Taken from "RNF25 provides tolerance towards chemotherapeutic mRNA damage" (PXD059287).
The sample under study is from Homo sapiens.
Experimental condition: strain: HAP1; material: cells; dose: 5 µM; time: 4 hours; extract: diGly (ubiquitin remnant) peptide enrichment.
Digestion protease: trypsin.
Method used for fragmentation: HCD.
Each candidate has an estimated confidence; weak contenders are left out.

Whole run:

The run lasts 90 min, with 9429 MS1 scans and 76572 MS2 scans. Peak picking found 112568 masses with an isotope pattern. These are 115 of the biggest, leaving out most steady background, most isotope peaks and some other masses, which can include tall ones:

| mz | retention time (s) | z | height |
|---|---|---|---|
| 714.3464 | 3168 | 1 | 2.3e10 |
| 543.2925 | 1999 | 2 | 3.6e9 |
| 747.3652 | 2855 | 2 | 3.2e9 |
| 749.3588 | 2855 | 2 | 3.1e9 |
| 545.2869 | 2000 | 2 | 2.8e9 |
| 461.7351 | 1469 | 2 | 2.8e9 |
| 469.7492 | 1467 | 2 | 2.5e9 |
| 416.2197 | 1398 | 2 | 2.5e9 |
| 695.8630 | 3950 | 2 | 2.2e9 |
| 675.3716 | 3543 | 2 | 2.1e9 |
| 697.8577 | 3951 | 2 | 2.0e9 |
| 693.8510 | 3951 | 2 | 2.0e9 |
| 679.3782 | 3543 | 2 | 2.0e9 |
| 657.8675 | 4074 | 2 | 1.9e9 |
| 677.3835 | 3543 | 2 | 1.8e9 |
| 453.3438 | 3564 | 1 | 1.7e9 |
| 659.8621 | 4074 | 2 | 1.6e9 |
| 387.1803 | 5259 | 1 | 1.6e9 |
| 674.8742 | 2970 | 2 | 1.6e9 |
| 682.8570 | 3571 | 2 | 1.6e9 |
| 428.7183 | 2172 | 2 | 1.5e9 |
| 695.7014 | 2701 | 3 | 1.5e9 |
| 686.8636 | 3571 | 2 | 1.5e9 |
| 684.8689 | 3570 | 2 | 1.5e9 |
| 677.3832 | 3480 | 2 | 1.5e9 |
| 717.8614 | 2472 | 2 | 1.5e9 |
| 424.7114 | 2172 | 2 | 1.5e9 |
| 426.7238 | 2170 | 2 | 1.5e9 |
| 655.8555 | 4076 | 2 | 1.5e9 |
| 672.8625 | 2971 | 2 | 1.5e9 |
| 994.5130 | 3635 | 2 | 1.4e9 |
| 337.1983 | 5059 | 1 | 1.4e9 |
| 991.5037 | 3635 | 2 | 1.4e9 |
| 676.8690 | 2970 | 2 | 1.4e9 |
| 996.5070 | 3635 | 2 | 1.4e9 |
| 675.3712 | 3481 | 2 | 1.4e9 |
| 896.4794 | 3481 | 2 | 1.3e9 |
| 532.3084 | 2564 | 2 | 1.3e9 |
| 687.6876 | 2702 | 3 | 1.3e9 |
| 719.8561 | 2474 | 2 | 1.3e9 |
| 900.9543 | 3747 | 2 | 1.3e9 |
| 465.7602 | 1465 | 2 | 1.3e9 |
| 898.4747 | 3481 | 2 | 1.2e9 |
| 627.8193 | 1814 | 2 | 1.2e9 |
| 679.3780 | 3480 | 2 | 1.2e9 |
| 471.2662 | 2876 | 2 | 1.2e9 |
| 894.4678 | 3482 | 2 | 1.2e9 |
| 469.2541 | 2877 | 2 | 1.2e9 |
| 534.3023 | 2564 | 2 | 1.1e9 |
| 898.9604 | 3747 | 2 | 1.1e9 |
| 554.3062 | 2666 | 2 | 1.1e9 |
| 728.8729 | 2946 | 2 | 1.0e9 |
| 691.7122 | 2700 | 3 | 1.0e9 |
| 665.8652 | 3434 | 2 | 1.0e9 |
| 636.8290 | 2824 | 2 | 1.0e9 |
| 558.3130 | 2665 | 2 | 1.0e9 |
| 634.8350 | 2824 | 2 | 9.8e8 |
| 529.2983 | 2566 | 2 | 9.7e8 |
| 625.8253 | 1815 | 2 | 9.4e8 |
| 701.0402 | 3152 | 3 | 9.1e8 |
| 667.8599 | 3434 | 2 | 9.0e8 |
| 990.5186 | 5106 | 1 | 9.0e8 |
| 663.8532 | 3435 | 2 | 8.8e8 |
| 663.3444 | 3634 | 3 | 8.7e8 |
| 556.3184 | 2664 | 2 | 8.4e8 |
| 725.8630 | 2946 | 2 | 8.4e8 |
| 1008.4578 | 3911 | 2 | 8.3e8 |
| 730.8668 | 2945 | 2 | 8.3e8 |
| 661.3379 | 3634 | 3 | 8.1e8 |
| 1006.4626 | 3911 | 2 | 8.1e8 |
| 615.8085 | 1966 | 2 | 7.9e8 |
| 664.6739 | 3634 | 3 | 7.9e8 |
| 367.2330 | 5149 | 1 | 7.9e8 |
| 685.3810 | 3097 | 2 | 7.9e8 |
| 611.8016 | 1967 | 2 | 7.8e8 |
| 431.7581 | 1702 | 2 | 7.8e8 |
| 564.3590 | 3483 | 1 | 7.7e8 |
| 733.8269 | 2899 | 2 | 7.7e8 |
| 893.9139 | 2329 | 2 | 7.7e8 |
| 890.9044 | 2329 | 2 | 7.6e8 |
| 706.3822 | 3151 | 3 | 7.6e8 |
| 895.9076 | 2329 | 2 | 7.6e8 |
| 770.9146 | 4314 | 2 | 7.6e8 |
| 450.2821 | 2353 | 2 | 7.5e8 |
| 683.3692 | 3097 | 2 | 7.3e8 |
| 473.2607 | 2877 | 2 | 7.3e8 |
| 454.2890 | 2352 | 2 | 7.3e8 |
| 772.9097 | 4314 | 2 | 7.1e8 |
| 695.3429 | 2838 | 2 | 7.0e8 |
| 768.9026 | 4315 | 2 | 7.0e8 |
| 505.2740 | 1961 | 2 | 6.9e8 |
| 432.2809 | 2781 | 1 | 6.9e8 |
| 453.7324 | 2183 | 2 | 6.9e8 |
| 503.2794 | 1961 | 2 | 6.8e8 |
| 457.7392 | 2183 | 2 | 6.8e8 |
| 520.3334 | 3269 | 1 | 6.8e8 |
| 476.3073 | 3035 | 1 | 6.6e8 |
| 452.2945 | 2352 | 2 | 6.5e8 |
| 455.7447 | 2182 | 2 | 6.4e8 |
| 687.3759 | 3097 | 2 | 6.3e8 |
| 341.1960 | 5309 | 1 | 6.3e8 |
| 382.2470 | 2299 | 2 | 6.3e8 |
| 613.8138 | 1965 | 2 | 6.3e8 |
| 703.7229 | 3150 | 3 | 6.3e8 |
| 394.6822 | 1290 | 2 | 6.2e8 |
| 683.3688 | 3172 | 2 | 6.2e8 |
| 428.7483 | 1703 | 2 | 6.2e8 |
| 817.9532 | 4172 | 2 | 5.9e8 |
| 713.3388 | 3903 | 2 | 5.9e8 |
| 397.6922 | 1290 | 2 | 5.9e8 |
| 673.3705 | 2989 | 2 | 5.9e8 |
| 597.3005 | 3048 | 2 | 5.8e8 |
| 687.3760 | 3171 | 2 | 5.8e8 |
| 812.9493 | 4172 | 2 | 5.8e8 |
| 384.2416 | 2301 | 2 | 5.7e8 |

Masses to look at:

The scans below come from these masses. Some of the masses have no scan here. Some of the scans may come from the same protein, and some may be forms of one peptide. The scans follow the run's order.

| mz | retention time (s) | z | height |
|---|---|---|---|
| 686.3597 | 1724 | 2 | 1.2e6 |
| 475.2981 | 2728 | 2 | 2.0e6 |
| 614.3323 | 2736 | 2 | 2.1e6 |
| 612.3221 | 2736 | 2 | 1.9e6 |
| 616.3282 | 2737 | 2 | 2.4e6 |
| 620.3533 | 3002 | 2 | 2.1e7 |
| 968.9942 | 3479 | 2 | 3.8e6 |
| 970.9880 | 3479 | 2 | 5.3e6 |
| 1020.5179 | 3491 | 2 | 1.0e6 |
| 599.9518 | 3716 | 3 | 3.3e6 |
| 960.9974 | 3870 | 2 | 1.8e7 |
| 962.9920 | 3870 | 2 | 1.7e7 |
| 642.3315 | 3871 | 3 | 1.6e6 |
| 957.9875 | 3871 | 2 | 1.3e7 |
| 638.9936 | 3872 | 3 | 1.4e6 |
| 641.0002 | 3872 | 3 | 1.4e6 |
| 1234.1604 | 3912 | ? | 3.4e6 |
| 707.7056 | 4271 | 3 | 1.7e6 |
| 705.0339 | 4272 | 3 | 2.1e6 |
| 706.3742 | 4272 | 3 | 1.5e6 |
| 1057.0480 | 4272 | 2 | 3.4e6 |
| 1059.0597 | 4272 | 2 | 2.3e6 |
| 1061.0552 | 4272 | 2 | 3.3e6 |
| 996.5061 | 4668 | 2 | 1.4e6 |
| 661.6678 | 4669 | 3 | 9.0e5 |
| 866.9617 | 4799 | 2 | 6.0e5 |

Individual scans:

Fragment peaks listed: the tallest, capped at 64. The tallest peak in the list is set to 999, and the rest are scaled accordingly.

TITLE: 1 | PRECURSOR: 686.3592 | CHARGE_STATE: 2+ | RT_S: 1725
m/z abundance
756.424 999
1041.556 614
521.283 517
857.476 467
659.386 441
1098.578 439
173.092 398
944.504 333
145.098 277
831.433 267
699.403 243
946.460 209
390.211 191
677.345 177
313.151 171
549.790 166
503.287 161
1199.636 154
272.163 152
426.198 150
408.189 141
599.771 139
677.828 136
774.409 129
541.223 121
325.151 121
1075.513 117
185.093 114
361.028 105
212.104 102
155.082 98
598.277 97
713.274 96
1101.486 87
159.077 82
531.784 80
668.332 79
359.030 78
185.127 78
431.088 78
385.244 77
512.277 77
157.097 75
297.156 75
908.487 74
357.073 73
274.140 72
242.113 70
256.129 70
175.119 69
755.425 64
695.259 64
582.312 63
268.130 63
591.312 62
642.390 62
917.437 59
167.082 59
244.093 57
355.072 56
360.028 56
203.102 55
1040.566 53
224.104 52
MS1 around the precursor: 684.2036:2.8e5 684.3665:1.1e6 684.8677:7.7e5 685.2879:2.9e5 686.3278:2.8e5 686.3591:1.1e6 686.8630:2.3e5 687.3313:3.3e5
Ions assigned: 756.42 -> y(8), 1041.56 -> y(11), 521.28 -> y(11) 2+, 857.48 -> y(9), 1098.58 -> y(12), 173.09 -> b(2), 944.50 -> y(10), 145.10 -> a(2), 699.40 -> y(7), 313.15 -> b(4)-H2O, 549.79 -> y(12) 2+, 1199.64 -> y(13), 272.16 -> y(2), 185.09 -> internal PS, 155.08 -> b(2)-H2O, 159.08 -> internal TG, 185.13 -> y(1), 385.24 -> y(3), 512.28 -> y(11)-H2O 2+, 157.10 -> internal PS-CO, 274.14 -> b(3), 242.11 -> internal GPS, 256.13 -> b(3)-H2O, 591.31 -> y(13)-H2O 2+, 167.08 -> internal PS-H2O, 224.10 -> internal GPS-H2O
Matches:
1. TATGPSTGGGTVISR[Label:13C(6)15N(4)] - almost certain, 99%

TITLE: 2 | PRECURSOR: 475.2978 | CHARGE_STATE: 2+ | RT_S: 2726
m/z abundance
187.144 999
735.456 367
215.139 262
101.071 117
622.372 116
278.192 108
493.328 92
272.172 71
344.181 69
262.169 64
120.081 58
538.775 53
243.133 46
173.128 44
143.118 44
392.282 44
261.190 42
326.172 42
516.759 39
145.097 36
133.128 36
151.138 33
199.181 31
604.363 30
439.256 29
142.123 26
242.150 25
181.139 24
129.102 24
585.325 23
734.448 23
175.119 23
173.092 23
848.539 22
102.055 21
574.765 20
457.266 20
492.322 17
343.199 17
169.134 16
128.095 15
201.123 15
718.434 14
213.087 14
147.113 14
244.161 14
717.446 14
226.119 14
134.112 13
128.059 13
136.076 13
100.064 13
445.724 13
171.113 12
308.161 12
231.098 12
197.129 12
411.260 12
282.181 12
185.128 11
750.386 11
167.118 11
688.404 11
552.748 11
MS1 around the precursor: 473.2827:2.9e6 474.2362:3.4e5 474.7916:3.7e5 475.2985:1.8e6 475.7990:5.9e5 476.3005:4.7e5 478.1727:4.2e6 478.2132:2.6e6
Ions assigned: 187.14 -> a(2), 735.46 -> y(6), 215.14 -> b(2), 101.07 -> imm. Q, 622.37 -> y(5), 493.33 -> y(4), 344.18 -> internal LET, 262.17 -> y(2)-NH3, 243.13 -> internal LE, 392.28 -> y(3), 326.17 -> internal LET-H2O, 133.13 -> y(1)-H2O, 151.14 -> y(1), 604.36 -> y(5)-H2O, 439.26 -> b(4)-H2O, 242.15 -> internal LQ, 848.54 -> y(7), 102.06 -> imm. E, 457.27 -> b(4), 343.20 -> internal TLQ, 718.43 -> y(6)-NH3, 213.09 -> internal ET-H2O, 717.45 -> y(6)-H2O, 134.11 -> y(1)-NH3, 231.10 -> internal ET, 197.13 -> b(2)-H2O
Matches:
1. TLLETLQK[Label:2H(4)] - almost certain, 99%

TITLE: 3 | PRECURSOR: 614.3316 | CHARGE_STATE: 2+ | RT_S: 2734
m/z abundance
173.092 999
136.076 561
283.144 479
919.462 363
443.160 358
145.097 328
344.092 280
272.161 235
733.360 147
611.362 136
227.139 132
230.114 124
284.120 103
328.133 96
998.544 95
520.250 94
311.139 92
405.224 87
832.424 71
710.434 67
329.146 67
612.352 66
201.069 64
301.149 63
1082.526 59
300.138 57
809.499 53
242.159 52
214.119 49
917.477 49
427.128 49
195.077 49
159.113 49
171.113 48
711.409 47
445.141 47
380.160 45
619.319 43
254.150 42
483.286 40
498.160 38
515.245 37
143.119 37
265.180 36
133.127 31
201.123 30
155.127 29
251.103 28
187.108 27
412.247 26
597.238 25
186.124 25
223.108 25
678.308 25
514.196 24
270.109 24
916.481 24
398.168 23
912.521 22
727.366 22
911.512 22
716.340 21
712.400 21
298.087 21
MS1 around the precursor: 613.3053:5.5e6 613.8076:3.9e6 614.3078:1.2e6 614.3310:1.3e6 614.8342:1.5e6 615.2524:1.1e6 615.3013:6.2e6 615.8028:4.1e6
Ions assigned: 230.11 -> b(2), 998.54 -> y(9), 483.29 -> y(4), 265.18 -> y(2), 133.13 -> y(1)-H2O, 412.25 -> y(3), 912.52 -> y(8) M+1, 727.37 -> b(7)-H2O, 911.51 -> y(8)
Matches:
1. TQSSLVEAFNK[Label:2H(4)] - about even, 60%

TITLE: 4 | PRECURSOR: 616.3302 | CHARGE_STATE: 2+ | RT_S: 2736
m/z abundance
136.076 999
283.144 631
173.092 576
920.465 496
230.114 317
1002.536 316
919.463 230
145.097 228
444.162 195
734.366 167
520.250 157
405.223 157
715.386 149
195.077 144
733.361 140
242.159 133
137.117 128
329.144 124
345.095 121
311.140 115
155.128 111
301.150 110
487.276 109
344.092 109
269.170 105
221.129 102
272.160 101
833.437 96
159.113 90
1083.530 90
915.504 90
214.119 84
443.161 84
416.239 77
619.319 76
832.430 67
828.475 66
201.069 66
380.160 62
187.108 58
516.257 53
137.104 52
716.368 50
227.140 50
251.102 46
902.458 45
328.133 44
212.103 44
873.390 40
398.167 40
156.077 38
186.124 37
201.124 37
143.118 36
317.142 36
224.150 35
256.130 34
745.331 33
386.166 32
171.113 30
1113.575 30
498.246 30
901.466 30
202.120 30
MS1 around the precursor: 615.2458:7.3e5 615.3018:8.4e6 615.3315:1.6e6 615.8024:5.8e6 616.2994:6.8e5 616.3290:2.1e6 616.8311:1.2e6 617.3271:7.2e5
Ions assigned: 230.11 -> b(2), 1002.54 -> y(9), 715.39 -> y(6), 137.12 -> y(1)-H2O, 155.13 -> y(1), 487.28 -> y(4), 269.17 -> y(2), 915.50 -> y(8), 416.24 -> y(3), 828.48 -> y(7), 212.10 -> b(2)-H2O, 317.14 -> b(3), 386.17 -> b(4)-H2O, 1113.58 -> y(10)-NH3, 202.12 -> a(2)
Matches:
1. TQSSLVEAFNK[Label:13C(6)15N(2)] - highly likely, 90%

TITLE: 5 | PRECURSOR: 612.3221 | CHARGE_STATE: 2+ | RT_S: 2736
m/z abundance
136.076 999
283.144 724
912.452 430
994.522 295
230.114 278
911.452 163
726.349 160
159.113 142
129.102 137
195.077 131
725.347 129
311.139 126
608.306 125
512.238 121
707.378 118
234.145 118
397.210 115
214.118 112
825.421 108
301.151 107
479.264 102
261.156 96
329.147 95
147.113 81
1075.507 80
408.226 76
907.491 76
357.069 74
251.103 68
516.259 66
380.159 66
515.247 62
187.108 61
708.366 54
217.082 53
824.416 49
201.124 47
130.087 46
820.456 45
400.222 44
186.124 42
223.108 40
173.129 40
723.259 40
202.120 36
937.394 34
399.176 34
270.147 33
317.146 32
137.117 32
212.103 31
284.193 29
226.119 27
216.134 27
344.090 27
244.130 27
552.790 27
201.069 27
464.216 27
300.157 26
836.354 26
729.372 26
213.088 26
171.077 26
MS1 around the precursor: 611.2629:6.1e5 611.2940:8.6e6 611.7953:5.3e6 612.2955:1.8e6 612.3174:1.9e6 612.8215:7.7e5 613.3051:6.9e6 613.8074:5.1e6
Compared with scan 4, this peptide measures about 8.02 Da lighter. Recurring here: that scan's b(2) and b(3). Moved by the same mass: scan 4's y(1) to 147.11, y(2) to 261.16, y(3) to 408.23, y(4) to 479.26, y(6) to 707.38.
Ions assigned: 994.52 -> y(9), 230.11 -> b(2), 129.10 -> y(1)-H2O, 608.31 -> y(5), 707.38 -> y(6), 479.26 -> y(4), 261.16 -> y(2), 147.11 -> y(1), 408.23 -> y(3), 907.49 -> y(8), 130.09 -> y(1)-NH3, 820.46 -> y(7), 202.12 -> a(2), 317.15 -> b(3), 212.10 -> b(2)-H2O, 244.13 -> y(2)-NH3, 552.79 -> y(10)-H2O 2+, 300.16 -> internal VEA, 213.09 -> b(2)-NH3
Matches:
1. TQSSLVEAFNK - highly likely, 90%
Likely interfering peptide: FYSVNVDYSK (2+, m/z 611.30): 234.15 -> y(2), 311.14 -> b(2), 397.21 -> y(3), 512.24 -> y(4), 725.35 -> y(6), 824.42 -> y(7), 911.45 -> y(8)

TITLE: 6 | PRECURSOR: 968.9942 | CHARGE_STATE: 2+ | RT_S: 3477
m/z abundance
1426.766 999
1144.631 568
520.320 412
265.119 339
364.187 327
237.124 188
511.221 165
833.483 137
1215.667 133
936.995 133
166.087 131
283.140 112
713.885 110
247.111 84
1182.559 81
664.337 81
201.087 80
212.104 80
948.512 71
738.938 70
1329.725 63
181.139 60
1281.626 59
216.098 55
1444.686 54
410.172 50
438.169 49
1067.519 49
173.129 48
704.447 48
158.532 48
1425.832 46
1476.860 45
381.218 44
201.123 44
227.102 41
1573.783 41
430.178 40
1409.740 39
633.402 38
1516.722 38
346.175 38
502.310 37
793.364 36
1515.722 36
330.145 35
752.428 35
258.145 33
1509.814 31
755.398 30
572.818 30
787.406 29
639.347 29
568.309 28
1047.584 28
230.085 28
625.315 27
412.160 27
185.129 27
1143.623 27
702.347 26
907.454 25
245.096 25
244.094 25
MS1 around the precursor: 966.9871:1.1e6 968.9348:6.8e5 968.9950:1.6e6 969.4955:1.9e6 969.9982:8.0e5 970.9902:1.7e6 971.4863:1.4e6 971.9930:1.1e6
Ions assigned: 1426.77 -> y(13), 1144.63 -> y(10), 520.32 -> y(4), 265.12 -> b(2), 364.19 -> b(3), 237.12 -> a(2), 511.22 -> b(4), 833.48 -> y(7), 1215.67 -> y(11), 937.00 -> precursor-CH4SO 2+, 283.14 -> internal PNA, 713.89 -> y(13) 2+, 247.11 -> b(2)-H2O, 201.09 -> internal EA, 212.10 -> internal PN, 948.51 -> y(8), 1329.73 -> y(12), 181.14 -> y(1), 410.17 -> internal YVM[Oxidation], 704.45 -> y(6), 1573.78 -> y(14), 430.18 -> internal M[Oxidation]PNA, 1409.74 -> y(13)-NH3, 633.40 -> y(5), 346.18 -> b(3)-H2O, 502.31 -> y(4)-H2O, 793.36 -> b(7), 572.82 -> y(10) 2+, 787.41 -> y(14) 2+, 1047.58 -> y(9), 185.13 -> internal AI, 245.10 -> internal M[Oxidation]P
Matches:
1. TYVM[Oxidation]PNAPVDEAIPLER[Label:13C(6)] - almost certain, 99%

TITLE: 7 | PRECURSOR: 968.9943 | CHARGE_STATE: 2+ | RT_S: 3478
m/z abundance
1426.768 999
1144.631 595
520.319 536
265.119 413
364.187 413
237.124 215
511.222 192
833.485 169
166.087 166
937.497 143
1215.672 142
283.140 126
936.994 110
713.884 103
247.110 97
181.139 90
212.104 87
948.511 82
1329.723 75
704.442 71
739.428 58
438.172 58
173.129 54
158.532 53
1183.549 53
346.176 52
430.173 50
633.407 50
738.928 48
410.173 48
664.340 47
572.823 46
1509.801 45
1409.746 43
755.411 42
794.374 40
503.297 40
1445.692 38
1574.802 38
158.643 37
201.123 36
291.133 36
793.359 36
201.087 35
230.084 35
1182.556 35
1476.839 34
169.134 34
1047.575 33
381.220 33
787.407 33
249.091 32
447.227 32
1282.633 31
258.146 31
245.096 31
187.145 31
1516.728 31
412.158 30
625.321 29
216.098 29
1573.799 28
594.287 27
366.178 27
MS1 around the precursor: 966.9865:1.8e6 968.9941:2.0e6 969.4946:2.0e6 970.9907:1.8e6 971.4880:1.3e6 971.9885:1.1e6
The same precursor as scan 6 and at about the same time. Shared peaks include scan 6's y(10), y(10) 2+, y(11), y(12), y(13), y(13) 2+, y(14) and y(14) 2+.
Ions assigned: 1426.77 -> y(13), 1144.63 -> y(10), 520.32 -> y(4), 265.12 -> b(2), 364.19 -> b(3), 237.12 -> a(2), 511.22 -> b(4), 833.49 -> y(7), 937.50 -> precursor-CH4SO 2+ M+1, 1215.67 -> y(11), 283.14 -> internal PNA, 936.99 -> precursor-CH4SO 2+, 713.88 -> y(13) 2+, 247.11 -> b(2)-H2O, 181.14 -> y(1), 212.10 -> internal PN, 948.51 -> y(8), 1329.72 -> y(12), 704.44 -> y(6), 346.18 -> b(3)-H2O, 430.17 -> internal M[Oxidation]PNA, 633.41 -> y(5), 410.17 -> internal YVM[Oxidation], 572.82 -> y(10) 2+, 1509.80 -> y(14)-CH4SO, 1409.75 -> y(13)-NH3, 503.30 -> y(4)-NH3, 1574.80 -> y(14) M+1, 793.36 -> b(7), 201.09 -> internal EA, 1047.58 -> y(9), 787.41 -> y(14) 2+, 447.23 -> b(4)-CH4SO, 245.10 -> internal M[Oxidation]P, 625.32 -> internal PVDEAI, 1573.80 -> y(14), 594.29 -> internal PNAPVD
Matches:
1. TYVM[Oxidation]PNAPVDEAIPLER[Label:13C(6)] - almost certain, 99%

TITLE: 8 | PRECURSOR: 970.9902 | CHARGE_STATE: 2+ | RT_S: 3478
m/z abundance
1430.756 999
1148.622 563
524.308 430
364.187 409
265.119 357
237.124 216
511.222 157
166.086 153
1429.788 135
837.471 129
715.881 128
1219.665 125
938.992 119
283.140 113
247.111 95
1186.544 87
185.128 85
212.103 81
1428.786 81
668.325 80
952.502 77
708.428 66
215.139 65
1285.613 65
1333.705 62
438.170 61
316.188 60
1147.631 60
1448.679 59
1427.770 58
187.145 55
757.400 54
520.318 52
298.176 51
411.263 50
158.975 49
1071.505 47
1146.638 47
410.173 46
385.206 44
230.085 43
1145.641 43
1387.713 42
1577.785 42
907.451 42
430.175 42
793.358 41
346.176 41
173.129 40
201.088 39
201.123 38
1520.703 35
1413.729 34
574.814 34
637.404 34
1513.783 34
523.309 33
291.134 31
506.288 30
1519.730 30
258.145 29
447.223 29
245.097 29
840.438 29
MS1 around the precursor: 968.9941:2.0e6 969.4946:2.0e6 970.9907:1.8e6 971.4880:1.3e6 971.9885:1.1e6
Compared with scan 7, this peptide measures about 3.99 Da heavier. Shared peaks include scan 7's b(2), b(3), b(4) and b(7). Shifted by that mass: that scan's y(1) to 185.13, y(4) to 524.31, y(6) to 708.43, y(7) to 837.47, y(8) to 952.50.
Ions assigned: 1430.76 -> y(13), 1148.62 -> y(10), 524.31 -> y(4), 364.19 -> b(3), 265.12 -> b(2), 237.12 -> a(2), 511.22 -> b(4), 837.47 -> y(7), 715.88 -> y(13) 2+, 1219.67 -> y(11), 938.99 -> precursor-CH4SO 2+, 283.14 -> internal PNA, 247.11 -> b(2)-H2O, 185.13 -> y(1), 212.10 -> internal PN, 952.50 -> y(8), 708.43 -> y(6), 1333.71 -> y(12), 410.17 -> internal YVM[Oxidation], 1577.79 -> y(14), 430.18 -> internal M[Oxidation]PNA, 793.36 -> b(7), 346.18 -> b(3)-H2O, 201.09 -> internal EA, 1413.73 -> y(13)-NH3, 574.81 -> y(10) 2+, 1513.78 -> y(14)-CH4SO, 447.22 -> b(4)-CH4SO, 245.10 -> internal M[Oxidation]P
Matches:
1. TYVM[Oxidation]PNAPVDEAIPLER[Label:13C(6)15N(4)] - almost certain, 99%

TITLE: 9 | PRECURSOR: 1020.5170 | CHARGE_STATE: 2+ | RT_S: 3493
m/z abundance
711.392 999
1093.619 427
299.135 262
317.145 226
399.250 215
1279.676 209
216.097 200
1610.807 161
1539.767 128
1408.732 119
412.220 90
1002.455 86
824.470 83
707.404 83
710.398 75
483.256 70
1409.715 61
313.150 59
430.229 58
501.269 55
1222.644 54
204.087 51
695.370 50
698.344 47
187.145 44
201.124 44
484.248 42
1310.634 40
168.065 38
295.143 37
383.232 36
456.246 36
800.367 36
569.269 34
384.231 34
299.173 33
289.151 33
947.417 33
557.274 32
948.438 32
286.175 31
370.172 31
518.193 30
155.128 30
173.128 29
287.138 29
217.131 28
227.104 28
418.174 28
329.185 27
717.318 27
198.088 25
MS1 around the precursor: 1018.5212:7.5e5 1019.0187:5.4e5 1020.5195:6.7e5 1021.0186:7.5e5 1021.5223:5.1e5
Ions assigned: 711.39 -> y(6), 1093.62 -> y(10), 299.14 -> b(3)-H2O, 317.15 -> b(3), 399.25 -> y(3), 1279.68 -> y(12), 216.10 -> b(2), 1610.81 -> y(15), 1539.77 -> y(14), 1408.73 -> y(13), 412.22 -> b(4)-H2O, 824.47 -> y(7), 483.26 -> b(5)-H2O, 313.15 -> internal PSQ, 430.23 -> b(4), 501.27 -> b(5), 1222.64 -> y(11), 484.25 -> b(5)-NH3, 295.14 -> internal PSQ-H2O, 383.23 -> internal PTAI, 800.37 -> b(8)-H2O, 289.15 -> a(3), 947.42 -> b(9), 557.27 -> internal PSQPF, 286.18 -> internal TIA, 155.13 -> y(1), 227.10 -> internal EP, 329.19 -> internal NTI, 198.09 -> b(2)-H2O
Matches:
1. TNTIAMEGEPTAIPSQPFK[Label:13C(6)15N(2)] - almost certain, 99%

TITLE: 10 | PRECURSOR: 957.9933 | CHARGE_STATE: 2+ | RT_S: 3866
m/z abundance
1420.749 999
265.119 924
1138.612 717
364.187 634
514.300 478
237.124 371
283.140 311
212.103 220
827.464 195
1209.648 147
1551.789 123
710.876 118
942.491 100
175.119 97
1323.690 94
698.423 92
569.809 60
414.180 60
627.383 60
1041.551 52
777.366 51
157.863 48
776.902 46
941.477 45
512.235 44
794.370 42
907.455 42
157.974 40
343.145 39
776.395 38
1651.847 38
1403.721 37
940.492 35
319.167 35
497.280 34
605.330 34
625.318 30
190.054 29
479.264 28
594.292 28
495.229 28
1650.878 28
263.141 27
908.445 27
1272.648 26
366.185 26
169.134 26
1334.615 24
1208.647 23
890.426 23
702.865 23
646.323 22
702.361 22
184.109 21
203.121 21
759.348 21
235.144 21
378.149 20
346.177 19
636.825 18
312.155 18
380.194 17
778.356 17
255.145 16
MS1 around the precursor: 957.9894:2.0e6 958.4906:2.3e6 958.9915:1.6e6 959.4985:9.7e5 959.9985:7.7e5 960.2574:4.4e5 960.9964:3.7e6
Against scan 6, the neutral mass is about 22.00 Da lighter. Recurring here: scan 6's b(2) and b(3). Shifted by that mass, divided by the ion's charge: that scan's y(14) to 1551.79, y(14) 2+ to 776.40.
Ions assigned: 1420.75 -> y(13), 265.12 -> b(2), 1138.61 -> y(10), 364.19 -> b(3), 514.30 -> y(4), 237.12 -> a(2), 283.14 -> internal PNA, 212.10 -> internal PN, 827.46 -> y(7), 1209.65 -> y(11), 1551.79 -> y(14), 710.88 -> y(13) 2+, 942.49 -> y(8), 175.12 -> y(1), 1323.69 -> y(12), 698.42 -> y(6), 569.81 -> y(10) 2+, 414.18 -> internal MPNA, 627.38 -> y(5), 1041.55 -> y(9), 777.37 -> b(7), 776.90 -> y(14) 2+ M+1, 512.24 -> internal PVDEA, 907.46 -> y(16) 2+, 343.15 -> internal MPN, 776.40 -> y(14) 2+, 1403.72 -> y(13)-NH3, 605.33 -> y(11) 2+, 625.32 -> internal PVDEAI, 479.26 -> internal PNAPV, 594.29 -> internal PNAPVD, 495.23 -> b(4), 263.14 -> internal YV, 702.87 -> y(13)-NH3 2+ M+1, 702.36 -> y(13)-NH3 2+, 184.11 -> internal PN-CO, 759.35 -> b(7)-H2O, 235.14 -> internal YV-CO, 346.18 -> b(3)-H2O, 312.16 -> internal PVD, 380.19 -> internal PNAP
Matches:
1. TYVMPNAPVDEAIPLER - highly likely, 90%

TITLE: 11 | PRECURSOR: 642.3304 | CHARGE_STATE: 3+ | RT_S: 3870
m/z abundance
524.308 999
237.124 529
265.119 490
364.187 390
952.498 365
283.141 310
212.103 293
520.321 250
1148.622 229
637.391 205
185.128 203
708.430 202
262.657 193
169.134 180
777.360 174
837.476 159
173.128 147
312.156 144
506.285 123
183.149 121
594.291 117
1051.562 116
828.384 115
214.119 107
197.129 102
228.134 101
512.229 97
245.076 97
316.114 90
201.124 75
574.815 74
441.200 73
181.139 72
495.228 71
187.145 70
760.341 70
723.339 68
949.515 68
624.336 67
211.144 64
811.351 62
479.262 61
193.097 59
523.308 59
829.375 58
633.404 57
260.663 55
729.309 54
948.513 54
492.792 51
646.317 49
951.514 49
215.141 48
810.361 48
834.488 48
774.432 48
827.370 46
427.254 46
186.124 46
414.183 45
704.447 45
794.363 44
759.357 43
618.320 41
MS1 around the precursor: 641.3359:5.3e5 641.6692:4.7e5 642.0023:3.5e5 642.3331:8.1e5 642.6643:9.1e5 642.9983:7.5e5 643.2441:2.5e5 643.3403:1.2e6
Compared with scan 10, the neutral mass is about 10.00 Da heavier. The peaks in common include scan 10's b(2), b(3), b(4) and b(7). Shifted by that mass: scan 10's y(4) to 524.31, y(5) to 637.39, y(6) to 708.43, y(7) to 837.48, y(8) to 952.50.
Ions assigned: 524.31 -> y(4), 237.12 -> a(2), 265.12 -> b(2), 364.19 -> b(3), 952.50 -> y(8), 283.14 -> internal PNA, 212.10 -> internal PN, 1148.62 -> y(10), 637.39 -> y(5), 185.13 -> y(1), 708.43 -> y(6), 262.66 -> y(4) 2+, 169.13 -> internal PV-CO, 777.36 -> b(7), 837.48 -> y(7), 312.16 -> internal PVD, 183.15 -> internal IP-CO, 594.29 -> internal PNAPVD, 1051.56 -> y(9), 197.13 -> internal PV, 245.08 -> internal DE, 316.11 -> internal DEA, 574.82 -> y(10) 2+, 441.20 -> internal PVDE, 495.23 -> b(4), 760.34 -> b(7)-NH3, 211.14 -> internal IP, 479.26 -> internal PNAPV, 427.25 -> y(3), 414.18 -> internal MPNA, 759.36 -> b(7)-H2O
Matches:
1. TYVMPNAPVDEAIPLER[Label:13C(6)15N(4)] - almost certain, 99%

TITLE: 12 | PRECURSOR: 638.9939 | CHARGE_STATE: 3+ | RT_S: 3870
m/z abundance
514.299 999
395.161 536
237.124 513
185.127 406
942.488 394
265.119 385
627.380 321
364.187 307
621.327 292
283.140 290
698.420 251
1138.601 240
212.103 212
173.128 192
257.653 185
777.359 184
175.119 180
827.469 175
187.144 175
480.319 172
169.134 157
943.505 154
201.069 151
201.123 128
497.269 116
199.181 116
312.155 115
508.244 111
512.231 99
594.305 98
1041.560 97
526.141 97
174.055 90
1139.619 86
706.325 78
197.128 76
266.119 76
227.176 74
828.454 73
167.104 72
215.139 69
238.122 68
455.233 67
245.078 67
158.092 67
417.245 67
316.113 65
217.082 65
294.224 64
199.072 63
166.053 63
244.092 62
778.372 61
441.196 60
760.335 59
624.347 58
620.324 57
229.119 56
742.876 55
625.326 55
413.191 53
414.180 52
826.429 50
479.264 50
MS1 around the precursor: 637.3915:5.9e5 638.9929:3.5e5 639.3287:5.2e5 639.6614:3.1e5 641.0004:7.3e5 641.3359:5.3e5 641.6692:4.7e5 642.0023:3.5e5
The same neutral mass as scan 10, in a different charge state and at about the same time. Shared peaks include that scan's y(1), y(4), y(5), y(6), y(7), y(8), y(9) and y(10).
Ions assigned: 514.30 -> y(4), 237.12 -> a(2), 185.13 -> internal AI, 942.49 -> y(8), 265.12 -> b(2), 627.38 -> y(5), 364.19 -> b(3), 283.14 -> internal PNA, 698.42 -> y(6), 1138.60 -> y(10), 212.10 -> internal PN, 257.65 -> y(4) 2+, 777.36 -> b(7), 175.12 -> y(1), 827.47 -> y(7), 169.13 -> internal PV-CO, 497.27 -> y(4)-NH3, 312.16 -> internal PVD, 1041.56 -> y(9), 706.33 -> b(6), 197.13 -> internal PV, 245.08 -> internal DE, 158.09 -> y(1)-NH3, 417.25 -> y(3), 316.11 -> internal DEA, 217.08 -> internal DE-CO, 441.20 -> internal PVDE, 760.34 -> b(7)-NH3, 414.18 -> internal MPNA, 479.26 -> internal PNAPV
Matches:
1. TYVMPNAPVDEAIPLER - almost certain, 99%

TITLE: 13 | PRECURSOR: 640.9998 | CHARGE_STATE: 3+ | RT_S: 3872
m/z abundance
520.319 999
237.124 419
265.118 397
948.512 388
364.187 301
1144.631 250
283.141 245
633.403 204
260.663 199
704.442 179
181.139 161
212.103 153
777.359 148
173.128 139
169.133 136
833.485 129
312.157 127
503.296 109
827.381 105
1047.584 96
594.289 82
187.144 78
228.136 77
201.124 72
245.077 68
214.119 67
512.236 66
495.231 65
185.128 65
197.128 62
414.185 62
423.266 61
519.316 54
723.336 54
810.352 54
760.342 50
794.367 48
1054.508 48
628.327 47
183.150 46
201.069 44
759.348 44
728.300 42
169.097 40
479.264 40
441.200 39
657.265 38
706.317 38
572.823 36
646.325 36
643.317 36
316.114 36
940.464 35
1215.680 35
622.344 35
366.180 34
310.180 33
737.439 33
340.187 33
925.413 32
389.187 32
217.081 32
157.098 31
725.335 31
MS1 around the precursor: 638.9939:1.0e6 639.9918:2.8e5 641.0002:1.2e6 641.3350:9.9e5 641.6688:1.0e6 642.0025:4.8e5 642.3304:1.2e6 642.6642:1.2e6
Relative to scan 10, the neutral mass is about 6.01 Da heavier. The peaks in common include scan 10's b(2), b(3), b(4) and b(7). Shifted by that mass: scan 10's y(5) to 633.40, y(6) to 704.44, y(7) to 833.49, y(8) to 948.51, y(10) to 1144.63.
Ions assigned: 520.32 -> y(4), 237.12 -> a(2), 265.12 -> b(2), 948.51 -> y(8), 364.19 -> b(3), 1144.63 -> y(10), 283.14 -> internal PNA, 633.40 -> y(5), 260.66 -> y(4) 2+, 704.44 -> y(6), 181.14 -> y(1), 212.10 -> internal PN, 777.36 -> b(7), 169.13 -> internal PV-CO, 833.49 -> y(7), 312.16 -> internal PVD, 503.30 -> y(4)-NH3, 1047.58 -> y(9), 594.29 -> internal PNAPVD, 245.08 -> internal DE, 512.24 -> internal PVDEA, 495.23 -> b(4), 185.13 -> internal AI, 197.13 -> internal PV, 414.19 -> internal MPNA, 423.27 -> y(3), 760.34 -> b(7)-NH3, 759.35 -> b(7)-H2O, 169.10 -> internal AP, 479.26 -> internal PNAPV, 441.20 -> internal PVDE, 706.32 -> b(6), 572.82 -> y(10) 2+, 316.11 -> internal DEA, 1215.68 -> y(11), 310.18 -> y(2), 340.19 -> internal PLE, 217.08 -> internal DE-CO
Matches:
1. TYVMPNAPVDEAIPLER[Label:13C(6)] - almost certain, 99%

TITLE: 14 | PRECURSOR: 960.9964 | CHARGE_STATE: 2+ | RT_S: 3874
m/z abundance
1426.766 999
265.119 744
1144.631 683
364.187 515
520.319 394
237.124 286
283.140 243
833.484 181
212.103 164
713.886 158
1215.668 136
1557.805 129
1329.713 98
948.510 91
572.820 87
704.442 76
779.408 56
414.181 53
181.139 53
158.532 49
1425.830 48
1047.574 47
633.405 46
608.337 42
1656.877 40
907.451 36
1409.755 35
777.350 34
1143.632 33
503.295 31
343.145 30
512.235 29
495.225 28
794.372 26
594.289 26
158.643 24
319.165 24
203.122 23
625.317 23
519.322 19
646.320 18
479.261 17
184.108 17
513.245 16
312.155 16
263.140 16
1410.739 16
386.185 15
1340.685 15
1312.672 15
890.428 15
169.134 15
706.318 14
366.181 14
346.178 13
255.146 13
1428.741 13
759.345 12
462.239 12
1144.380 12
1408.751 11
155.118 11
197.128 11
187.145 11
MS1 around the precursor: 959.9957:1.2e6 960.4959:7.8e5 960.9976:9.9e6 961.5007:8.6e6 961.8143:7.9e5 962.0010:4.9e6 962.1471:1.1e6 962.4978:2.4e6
Same neutral mass as scan 13, in a different charge state and at about the same time. The peaks in common include scan 13's y(5), y(6), y(7), y(8), y(9), y(10), y(10) 2+ and y(11).
Ions assigned: 1426.77 -> y(13), 265.12 -> b(2), 1144.63 -> y(10), 364.19 -> b(3), 520.32 -> y(4), 237.12 -> a(2), 283.14 -> internal PNA, 833.48 -> y(7), 212.10 -> internal PN, 713.89 -> y(13) 2+, 1215.67 -> y(11), 1557.81 -> y(14), 1329.71 -> y(12), 948.51 -> y(8), 572.82 -> y(10) 2+, 704.44 -> y(6), 779.41 -> y(14) 2+, 414.18 -> internal MPNA, 181.14 -> y(1), 1047.57 -> y(9), 633.41 -> y(5), 608.34 -> y(11) 2+, 1656.88 -> y(15), 503.30 -> y(4)-NH3, 343.15 -> internal MPN, 512.24 -> internal PVDEA, 495.23 -> b(4), 594.29 -> internal PNAPVD, 625.32 -> internal PVDEAI, 479.26 -> internal PNAPV, 184.11 -> internal PN-CO, 312.16 -> internal PVD, 263.14 -> internal YV, 169.13 -> internal PV-CO, 706.32 -> b(6), 346.18 -> b(3)-H2O, 759.35 -> b(7)-H2O, 1408.75 -> y(13)-H2O, 197.13 -> internal PV
Matches:
1. TYVMPNAPVDEAIPLER[Label:13C(6)] - almost certain, 99%

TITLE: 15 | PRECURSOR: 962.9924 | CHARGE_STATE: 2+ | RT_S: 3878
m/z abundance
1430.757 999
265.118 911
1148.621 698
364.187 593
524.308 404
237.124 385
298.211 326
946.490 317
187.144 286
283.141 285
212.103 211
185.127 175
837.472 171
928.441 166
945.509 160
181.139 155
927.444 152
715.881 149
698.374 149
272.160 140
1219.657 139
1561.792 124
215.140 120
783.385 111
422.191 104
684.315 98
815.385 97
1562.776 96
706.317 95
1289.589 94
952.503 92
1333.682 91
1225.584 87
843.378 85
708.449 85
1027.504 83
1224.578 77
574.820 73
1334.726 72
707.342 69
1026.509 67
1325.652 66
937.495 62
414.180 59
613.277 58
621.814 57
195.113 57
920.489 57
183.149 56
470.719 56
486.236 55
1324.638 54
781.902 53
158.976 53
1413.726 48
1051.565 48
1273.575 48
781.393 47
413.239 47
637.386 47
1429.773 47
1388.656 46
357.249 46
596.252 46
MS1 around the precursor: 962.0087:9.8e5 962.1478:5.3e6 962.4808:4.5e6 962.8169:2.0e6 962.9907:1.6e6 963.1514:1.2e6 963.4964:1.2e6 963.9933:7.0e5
Same neutral mass as scan 11, in a different charge state and at about the same time. Shared peaks include scan 11's y(1), y(4), y(5), y(7), y(8), y(9), y(10) and y(10) 2+.
Ions assigned: 1430.76 -> y(13), 265.12 -> b(2), 1148.62 -> y(10), 364.19 -> b(3), 524.31 -> y(4), 237.12 -> a(2), 283.14 -> internal PNA, 212.10 -> internal PN, 185.13 -> y(1), 837.47 -> y(7), 715.88 -> y(13) 2+, 1219.66 -> y(11), 1561.79 -> y(14), 706.32 -> b(6), 952.50 -> y(8), 574.82 -> y(10) 2+, 414.18 -> internal MPNA, 1413.73 -> y(13)-NH3, 1051.57 -> y(9), 781.39 -> y(14) 2+, 637.39 -> y(5)
Matches:
1. TYVMPNAPVDEAIPLER[Label:13C(6)15N(4)] - almost certain, 99%

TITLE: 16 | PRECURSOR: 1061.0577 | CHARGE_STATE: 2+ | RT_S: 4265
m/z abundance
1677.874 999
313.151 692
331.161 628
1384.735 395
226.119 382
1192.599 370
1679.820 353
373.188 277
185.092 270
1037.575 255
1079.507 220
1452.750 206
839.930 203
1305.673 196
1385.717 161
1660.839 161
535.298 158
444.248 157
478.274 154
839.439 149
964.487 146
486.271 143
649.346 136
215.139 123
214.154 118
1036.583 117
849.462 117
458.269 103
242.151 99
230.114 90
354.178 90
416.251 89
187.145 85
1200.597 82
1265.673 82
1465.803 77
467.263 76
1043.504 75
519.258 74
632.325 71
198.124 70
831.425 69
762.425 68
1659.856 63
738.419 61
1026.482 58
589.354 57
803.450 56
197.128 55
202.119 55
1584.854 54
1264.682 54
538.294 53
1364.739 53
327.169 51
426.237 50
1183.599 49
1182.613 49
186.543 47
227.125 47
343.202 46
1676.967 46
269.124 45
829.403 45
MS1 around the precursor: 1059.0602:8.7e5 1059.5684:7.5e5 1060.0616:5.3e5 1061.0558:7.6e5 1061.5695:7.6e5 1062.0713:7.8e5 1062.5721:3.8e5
Ions assigned: 1677.87 -> y(15), 313.15 -> b(3)-H2O, 331.16 -> b(3), 226.12 -> internal PQ, 1192.60 -> y(11), 373.19 -> internal PQF, 185.09 -> b(2)-H2O, 1079.51 -> y(10), 1452.75 -> y(13), 1305.67 -> y(12), 1660.84 -> y(15)-NH3, 535.30 -> y(5), 444.25 -> b(4), 478.27 -> y(4), 839.44 -> y(15) 2+, 964.49 -> y(9), 486.27 -> internal IPQF, 649.35 -> y(6), 214.15 -> internal QI-CO, 849.46 -> y(8), 242.15 -> internal QI, 230.11 -> internal TQ, 416.25 -> a(4), 467.26 -> internal QIPQ, 632.33 -> y(6)-NH3, 198.12 -> internal PQ-CO, 762.43 -> y(7), 1659.86 -> y(15)-H2O, 202.12 -> internal TQ-CO, 426.24 -> b(4)-H2O, 269.12 -> internal NGP
Matches:
1. TTQIPQFILDDSLNGPPEK[Label:13C(6)15N(2)] - almost certain, 99%

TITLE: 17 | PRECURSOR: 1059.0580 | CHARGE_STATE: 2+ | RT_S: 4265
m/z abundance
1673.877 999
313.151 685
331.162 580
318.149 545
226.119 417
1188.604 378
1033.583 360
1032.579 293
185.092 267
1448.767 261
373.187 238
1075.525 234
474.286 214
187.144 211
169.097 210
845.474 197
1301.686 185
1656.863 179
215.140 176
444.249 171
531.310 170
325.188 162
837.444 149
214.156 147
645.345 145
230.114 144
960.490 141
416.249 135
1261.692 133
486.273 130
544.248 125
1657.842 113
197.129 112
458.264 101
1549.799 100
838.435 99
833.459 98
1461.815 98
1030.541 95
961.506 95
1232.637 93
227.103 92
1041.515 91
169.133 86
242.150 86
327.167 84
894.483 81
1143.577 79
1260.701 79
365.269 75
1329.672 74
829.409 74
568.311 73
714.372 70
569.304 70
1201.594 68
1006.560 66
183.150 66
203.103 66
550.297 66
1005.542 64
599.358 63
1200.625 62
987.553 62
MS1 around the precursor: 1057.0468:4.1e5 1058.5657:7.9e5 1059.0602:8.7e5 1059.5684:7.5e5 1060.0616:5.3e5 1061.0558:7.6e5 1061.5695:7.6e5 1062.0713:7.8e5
Compared with scan 16, this peptide measures about 4.00 Da lighter. Recurring here: that scan's b(3) and b(4). Moved by the same mass: that scan's y(4) to 474.29, y(5) to 531.31, y(6) to 645.35, y(8) to 845.47, y(9) to 960.49.
Ions assigned: 1673.88 -> y(15), 313.15 -> b(3)-H2O, 331.16 -> b(3), 226.12 -> internal PQ, 1188.60 -> y(11), 185.09 -> b(2)-H2O, 1448.77 -> y(13), 373.19 -> internal PQF, 1075.53 -> y(10), 474.29 -> y(4), 845.47 -> y(8), 1301.69 -> y(12), 1656.86 -> y(15)-NH3, 444.25 -> b(4), 531.31 -> y(5), 837.44 -> y(15) 2+, 214.16 -> internal QI-CO, 645.35 -> y(6), 230.11 -> internal TQ, 960.49 -> y(9), 416.25 -> a(4), 486.27 -> internal IPQF, 227.10 -> internal PE, 242.15 -> internal QI, 203.10 -> b(2), 599.36 -> internal PQFIL
Matches:
1. TTQIPQFILDDSLNGPPEK[Label:2H(4)] - almost certain, 99%

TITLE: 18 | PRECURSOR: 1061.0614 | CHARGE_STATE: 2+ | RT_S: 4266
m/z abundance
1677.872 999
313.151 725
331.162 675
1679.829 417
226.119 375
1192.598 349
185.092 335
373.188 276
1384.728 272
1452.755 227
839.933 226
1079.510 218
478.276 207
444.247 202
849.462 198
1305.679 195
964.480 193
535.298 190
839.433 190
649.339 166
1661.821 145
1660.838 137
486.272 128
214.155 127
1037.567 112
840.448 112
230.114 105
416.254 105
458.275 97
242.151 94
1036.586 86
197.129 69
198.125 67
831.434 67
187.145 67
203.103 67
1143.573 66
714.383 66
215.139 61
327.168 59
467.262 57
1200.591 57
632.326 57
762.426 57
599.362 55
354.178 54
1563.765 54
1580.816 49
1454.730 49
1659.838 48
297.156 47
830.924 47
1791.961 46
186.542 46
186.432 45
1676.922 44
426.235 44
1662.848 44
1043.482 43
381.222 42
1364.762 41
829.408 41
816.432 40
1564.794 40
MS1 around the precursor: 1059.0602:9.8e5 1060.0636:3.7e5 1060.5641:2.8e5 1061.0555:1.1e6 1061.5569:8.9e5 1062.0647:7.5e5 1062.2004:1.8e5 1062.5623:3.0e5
Same precursor as scan 16 and at about the same time. Shared peaks include scan 16's y(8), y(9), y(10), y(11), y(12), y(13), y(15) and y(15) 2+.
Ions assigned: 1677.87 -> y(15), 313.15 -> b(3)-H2O, 331.16 -> b(3), 226.12 -> internal PQ, 1192.60 -> y(11), 185.09 -> b(2)-H2O, 373.19 -> internal PQF, 1452.76 -> y(13), 839.93 -> y(15) 2+ M+1, 1079.51 -> y(10), 478.28 -> y(4), 444.25 -> b(4), 849.46 -> y(8), 1305.68 -> y(12), 964.48 -> y(9), 535.30 -> y(5), 839.43 -> y(15) 2+, 649.34 -> y(6), 1660.84 -> y(15)-NH3, 486.27 -> internal IPQF, 214.16 -> internal QI-CO, 230.11 -> internal TQ, 416.25 -> a(4), 242.15 -> internal QI, 198.13 -> internal PQ-CO, 203.10 -> b(2), 714.38 -> internal PQFILD, 467.26 -> internal QIPQ, 762.43 -> y(7), 1563.77 -> y(14)-NH3, 1580.82 -> y(14), 1659.84 -> y(15)-H2O, 830.92 -> y(15)-NH3 2+, 426.24 -> b(4)-H2O, 381.22 -> y(3), 816.43 -> b(7)
Matches:
1. TTQIPQFILDDSLNGPPEK[Label:13C(6)15N(2)] - highly likely, 90%

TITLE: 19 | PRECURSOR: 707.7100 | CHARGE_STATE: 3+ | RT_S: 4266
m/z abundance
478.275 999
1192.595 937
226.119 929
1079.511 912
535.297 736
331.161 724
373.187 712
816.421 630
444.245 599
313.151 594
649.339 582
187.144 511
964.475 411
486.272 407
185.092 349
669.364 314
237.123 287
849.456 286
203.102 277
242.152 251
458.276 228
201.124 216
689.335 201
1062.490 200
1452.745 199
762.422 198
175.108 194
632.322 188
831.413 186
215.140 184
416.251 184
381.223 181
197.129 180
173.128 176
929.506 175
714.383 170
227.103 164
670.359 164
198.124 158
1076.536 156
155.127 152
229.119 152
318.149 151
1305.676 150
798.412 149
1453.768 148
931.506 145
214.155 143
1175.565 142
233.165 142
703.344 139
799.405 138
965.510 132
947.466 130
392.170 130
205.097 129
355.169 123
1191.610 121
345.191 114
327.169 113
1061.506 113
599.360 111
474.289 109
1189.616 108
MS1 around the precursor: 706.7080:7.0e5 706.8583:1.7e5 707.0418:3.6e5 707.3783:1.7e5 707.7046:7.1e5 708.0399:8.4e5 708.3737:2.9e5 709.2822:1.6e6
Same neutral mass as scan 18, in a different charge state and at about the same time. Recurring here: that scan's y(6), y(7), y(8), y(9), y(10), y(11), y(12) and y(13).
Ions assigned: 478.28 -> y(4), 1192.60 -> y(11), 226.12 -> internal PQ, 1079.51 -> y(10), 535.30 -> y(5), 331.16 -> b(3), 373.19 -> internal PQF, 816.42 -> b(7), 444.25 -> b(4), 313.15 -> b(3)-H2O, 649.34 -> y(6), 964.48 -> y(9), 486.27 -> internal IPQF, 185.09 -> b(2)-H2O, 669.36 -> b(6), 849.46 -> y(8), 203.10 -> b(2), 242.15 -> internal QI, 201.12 -> internal SL, 1062.49 -> y(10)-NH3, 1452.75 -> y(13), 762.42 -> y(7), 175.11 -> a(2), 416.25 -> a(4), 381.22 -> y(3), 173.13 -> internal SL-CO, 929.51 -> b(8), 714.38 -> internal PQFILD, 227.10 -> internal PE, 198.12 -> internal PQ-CO, 155.13 -> y(1), 229.12 -> internal LD, 1305.68 -> y(12), 798.41 -> b(7)-H2O, 214.16 -> internal QI-CO, 1175.57 -> y(11)-NH3, 799.41 -> b(7)-NH3, 1061.51 -> y(10)-H2O
Matches:
1. TTQIPQFILDDSLNGPPEK[Label:13C(6)15N(2)] - highly likely, 90%

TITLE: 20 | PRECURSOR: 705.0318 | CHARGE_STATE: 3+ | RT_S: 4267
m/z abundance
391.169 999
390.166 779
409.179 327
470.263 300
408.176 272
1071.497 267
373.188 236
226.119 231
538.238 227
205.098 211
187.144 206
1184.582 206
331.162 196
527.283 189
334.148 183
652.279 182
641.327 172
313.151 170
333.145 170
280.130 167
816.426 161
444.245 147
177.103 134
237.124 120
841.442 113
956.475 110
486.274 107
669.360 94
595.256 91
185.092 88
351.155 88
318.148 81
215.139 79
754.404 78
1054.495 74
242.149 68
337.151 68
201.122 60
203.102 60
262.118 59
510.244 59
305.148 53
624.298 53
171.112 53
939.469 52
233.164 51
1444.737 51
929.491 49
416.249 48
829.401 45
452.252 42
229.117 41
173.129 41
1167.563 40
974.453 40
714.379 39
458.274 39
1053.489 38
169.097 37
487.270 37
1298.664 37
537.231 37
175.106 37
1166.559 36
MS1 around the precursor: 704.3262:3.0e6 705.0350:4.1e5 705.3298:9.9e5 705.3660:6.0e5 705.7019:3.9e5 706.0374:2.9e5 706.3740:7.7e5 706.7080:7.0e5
Relative to scan 17, this peptide measures about 4.03 Da lighter. The peaks in common include that scan's b(2), b(3) and b(4). Moved by the same mass: that scan's y(4) to 470.26, y(5) to 527.28, y(6) to 641.33, y(8) to 841.44, y(9) to 956.48.
Ions assigned: 470.26 -> y(4), 1071.50 -> y(10), 373.19 -> internal PQF, 1184.58 -> y(11), 331.16 -> b(3), 527.28 -> y(5), 641.33 -> y(6), 313.15 -> b(3)-H2O, 816.43 -> b(7), 444.25 -> b(4), 841.44 -> y(8), 956.48 -> y(9), 486.27 -> internal IPQF, 669.36 -> b(6), 185.09 -> b(2)-H2O, 754.40 -> y(7), 203.10 -> b(2), 624.30 -> y(6)-NH3, 1444.74 -> y(13), 416.25 -> a(4), 452.25 -> y(4)-H2O, 1167.56 -> y(11)-NH3, 714.38 -> internal PQFILD, 1053.49 -> y(10)-H2O, 175.11 -> a(2), 1166.56 -> y(11)-H2O
Matches:
1. TTQIPQFILDDSLNGPPEK - almost certain, 99%

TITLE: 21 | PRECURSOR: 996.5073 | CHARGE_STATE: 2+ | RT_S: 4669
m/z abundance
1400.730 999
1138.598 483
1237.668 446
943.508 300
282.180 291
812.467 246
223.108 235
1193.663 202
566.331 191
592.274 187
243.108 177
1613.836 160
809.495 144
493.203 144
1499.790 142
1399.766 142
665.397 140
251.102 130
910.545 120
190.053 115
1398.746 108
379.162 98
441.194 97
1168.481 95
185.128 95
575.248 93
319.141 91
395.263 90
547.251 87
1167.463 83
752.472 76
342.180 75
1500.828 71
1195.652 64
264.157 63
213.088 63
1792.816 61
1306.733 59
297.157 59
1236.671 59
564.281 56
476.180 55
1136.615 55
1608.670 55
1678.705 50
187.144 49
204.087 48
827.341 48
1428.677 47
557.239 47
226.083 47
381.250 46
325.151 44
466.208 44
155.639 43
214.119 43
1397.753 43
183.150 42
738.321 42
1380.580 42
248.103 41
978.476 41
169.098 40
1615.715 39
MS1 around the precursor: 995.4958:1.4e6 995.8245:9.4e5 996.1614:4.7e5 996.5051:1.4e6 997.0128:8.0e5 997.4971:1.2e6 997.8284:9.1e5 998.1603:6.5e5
Ions assigned: 1400.73 -> y(11), 1138.60 -> y(9), 1237.67 -> y(10), 282.18 -> y(2), 223.11 -> a(2), 592.27 -> b(5), 243.11 -> internal QN, 1613.84 -> y(13), 809.50 -> y(7), 493.20 -> b(4), 1499.79 -> y(12), 251.10 -> b(2), 910.55 -> y(8), 379.16 -> b(3), 185.13 -> y(1), 575.25 -> b(5)-NH3, 395.26 -> y(3), 752.47 -> y(6), 342.18 -> internal QNV, 564.28 -> a(5), 476.18 -> b(4)-NH3, 214.12 -> internal NV
Matches:
1. SYQNVYVC[+125.0477]TGPLFLPR[+10.0083] - highly likely, 90%

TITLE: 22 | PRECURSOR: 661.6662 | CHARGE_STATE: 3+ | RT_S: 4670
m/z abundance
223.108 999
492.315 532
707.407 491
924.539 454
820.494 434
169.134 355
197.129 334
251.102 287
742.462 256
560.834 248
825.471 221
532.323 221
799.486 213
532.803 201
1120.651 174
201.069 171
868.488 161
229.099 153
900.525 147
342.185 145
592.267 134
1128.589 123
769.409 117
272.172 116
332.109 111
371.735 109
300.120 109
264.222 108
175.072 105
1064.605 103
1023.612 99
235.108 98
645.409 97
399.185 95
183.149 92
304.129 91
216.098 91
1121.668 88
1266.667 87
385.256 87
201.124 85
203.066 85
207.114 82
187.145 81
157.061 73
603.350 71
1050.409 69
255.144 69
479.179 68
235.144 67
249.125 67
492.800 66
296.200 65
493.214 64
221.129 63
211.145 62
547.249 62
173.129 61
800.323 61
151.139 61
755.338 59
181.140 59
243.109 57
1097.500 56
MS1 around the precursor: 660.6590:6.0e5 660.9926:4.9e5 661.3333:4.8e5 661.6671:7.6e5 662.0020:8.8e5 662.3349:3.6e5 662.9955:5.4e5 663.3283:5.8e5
Ions assigned: 223.11 -> a(2), 251.10 -> b(2), 742.46 -> y(6), 532.32 -> y(4), 799.49 -> y(7), 900.53 -> y(8), 592.27 -> b(5), 1128.59 -> y(9), 272.17 -> y(2), 371.74 -> y(6) 2+, 645.41 -> y(5), 385.26 -> y(3), 255.14 -> y(2)-NH3, 755.34 -> b(6)
Matches:
1. SYQNVYVC[+125.0477]TGPLFLPR as its M+1 isotope - highly likely, 90%

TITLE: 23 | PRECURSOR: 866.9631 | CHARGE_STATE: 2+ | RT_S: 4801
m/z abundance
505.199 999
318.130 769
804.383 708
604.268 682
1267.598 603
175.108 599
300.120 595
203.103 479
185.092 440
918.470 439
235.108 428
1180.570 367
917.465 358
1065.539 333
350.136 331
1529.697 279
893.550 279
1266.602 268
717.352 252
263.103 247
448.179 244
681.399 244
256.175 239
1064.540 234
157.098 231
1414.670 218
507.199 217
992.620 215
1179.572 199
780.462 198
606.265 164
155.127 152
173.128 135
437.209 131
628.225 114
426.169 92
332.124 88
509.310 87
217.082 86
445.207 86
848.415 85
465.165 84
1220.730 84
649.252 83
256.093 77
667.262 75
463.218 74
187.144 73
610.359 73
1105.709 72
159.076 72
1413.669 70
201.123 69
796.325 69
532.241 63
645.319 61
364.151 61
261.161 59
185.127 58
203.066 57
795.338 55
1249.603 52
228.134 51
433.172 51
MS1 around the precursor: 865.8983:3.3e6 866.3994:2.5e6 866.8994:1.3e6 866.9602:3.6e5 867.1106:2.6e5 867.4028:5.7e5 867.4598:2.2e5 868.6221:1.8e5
Ions assigned: 350.14 -> b(3), 893.55 -> y(8), 681.40 -> y(6), 992.62 -> y(9), 780.46 -> y(7), 628.23 -> b(5), 332.12 -> b(3)-H2O, 509.31 -> y(4), 1220.73 -> y(11), 610.36 -> y(5), 1105.71 -> y(10), 185.13 -> y(1), 203.07 -> b(2)
Matches:
1. SDFYDIVLVATPLNR[Label:13C(6)15N(4)] - highly likely, 90%

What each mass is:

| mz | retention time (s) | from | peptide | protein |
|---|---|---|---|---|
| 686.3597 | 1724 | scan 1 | TATGPSTGGGTVISR[Label:13C(6)15N(4)] | ZNF687 |
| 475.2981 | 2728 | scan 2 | TLLETLQK[Label:2H(4)] | PCYOX1 |
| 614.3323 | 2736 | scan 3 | TQSSLVEAFNK[Label:2H(4)] (uncertain) | ZNF687, if the peptide is right |
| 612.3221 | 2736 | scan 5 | TQSSLVEAFNK | ZNF687 |
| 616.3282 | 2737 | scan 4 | TQSSLVEAFNK[Label:13C(6)15N(2)] | ZNF687 |
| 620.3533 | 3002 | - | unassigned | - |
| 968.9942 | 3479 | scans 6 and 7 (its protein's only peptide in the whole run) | TYVM[Oxidation]PNAPVDEAIPLER[Label:13C(6)] | ENDOG (rests on one peptide) |
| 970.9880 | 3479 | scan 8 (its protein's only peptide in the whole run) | TYVM[Oxidation]PNAPVDEAIPLER[Label:13C(6)15N(4)] | ENDOG (rests on one peptide) |
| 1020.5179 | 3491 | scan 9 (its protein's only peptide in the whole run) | TNTIAMEGEPTAIPSQPFK[Label:13C(6)15N(2)] | CHD6 (rests on one peptide) |
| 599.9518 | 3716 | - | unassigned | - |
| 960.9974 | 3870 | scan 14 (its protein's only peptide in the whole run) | TYVMPNAPVDEAIPLER[Label:13C(6)] | ENDOG (rests on one peptide) |
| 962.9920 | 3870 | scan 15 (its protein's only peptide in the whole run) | TYVMPNAPVDEAIPLER[Label:13C(6)15N(4)] | ENDOG (rests on one peptide) |
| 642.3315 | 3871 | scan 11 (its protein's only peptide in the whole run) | TYVMPNAPVDEAIPLER[Label:13C(6)15N(4)] | ENDOG (rests on one peptide) |
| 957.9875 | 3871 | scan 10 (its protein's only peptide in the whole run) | TYVMPNAPVDEAIPLER | ENDOG (rests on one peptide) |
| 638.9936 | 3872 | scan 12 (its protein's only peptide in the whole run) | TYVMPNAPVDEAIPLER | ENDOG (rests on one peptide) |
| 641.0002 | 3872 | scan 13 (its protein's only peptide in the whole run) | TYVMPNAPVDEAIPLER[Label:13C(6)] | ENDOG (rests on one peptide) |
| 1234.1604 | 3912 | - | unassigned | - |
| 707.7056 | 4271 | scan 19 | TTQIPQFILDDSLNGPPEK[Label:13C(6)15N(2)] | DHX57 |
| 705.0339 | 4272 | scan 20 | TTQIPQFILDDSLNGPPEK | DHX57 |
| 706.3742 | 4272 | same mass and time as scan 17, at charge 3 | TTQIPQFILDDSLNGPPEK[Label:2H(4)] | DHX57 |
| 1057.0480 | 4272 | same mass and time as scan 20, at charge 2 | TTQIPQFILDDSLNGPPEK | DHX57 |
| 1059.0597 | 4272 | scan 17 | TTQIPQFILDDSLNGPPEK[Label:2H(4)] | DHX57 |
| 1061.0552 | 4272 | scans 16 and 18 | TTQIPQFILDDSLNGPPEK[Label:13C(6)15N(2)] | DHX57 |
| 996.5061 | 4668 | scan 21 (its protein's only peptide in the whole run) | SYQNVYVC[+125.0477]TGPLFLPR[+10.0083] | ENDOG (rests on one peptide) |
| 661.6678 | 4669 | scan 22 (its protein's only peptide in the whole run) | SYQNVYVC[+125.0477]TGPLFLPR as its M+1 isotope | ENDOG (rests on one peptide) |
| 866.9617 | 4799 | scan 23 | SDFYDIVLVATPLNR[Label:13C(6)15N(4)] | PCYOX1 |

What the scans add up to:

- Scans 1, 4 and 5: 2 peptides of Zinc finger protein 687 (ZNF687, Q8N1G0). These scans cover residues 478-503 of its 1237 residues. Scan 3 may belong here too.
- Scans 2 and 23: 2 peptides of Prenylcysteine oxidase 1 (PCYOX1, Q9UHG3). These scans cover residues 198-205 and 305-319 of its 505 residues.
- Scans 6, 7, 8, 10, 11, 12, 13, 14, 15, 21 and 22: 2 peptides of Endonuclease G, mitochondrial (ENDOG, Q14249). These scans cover residues 189-204 and 246-262 of its 297 residues.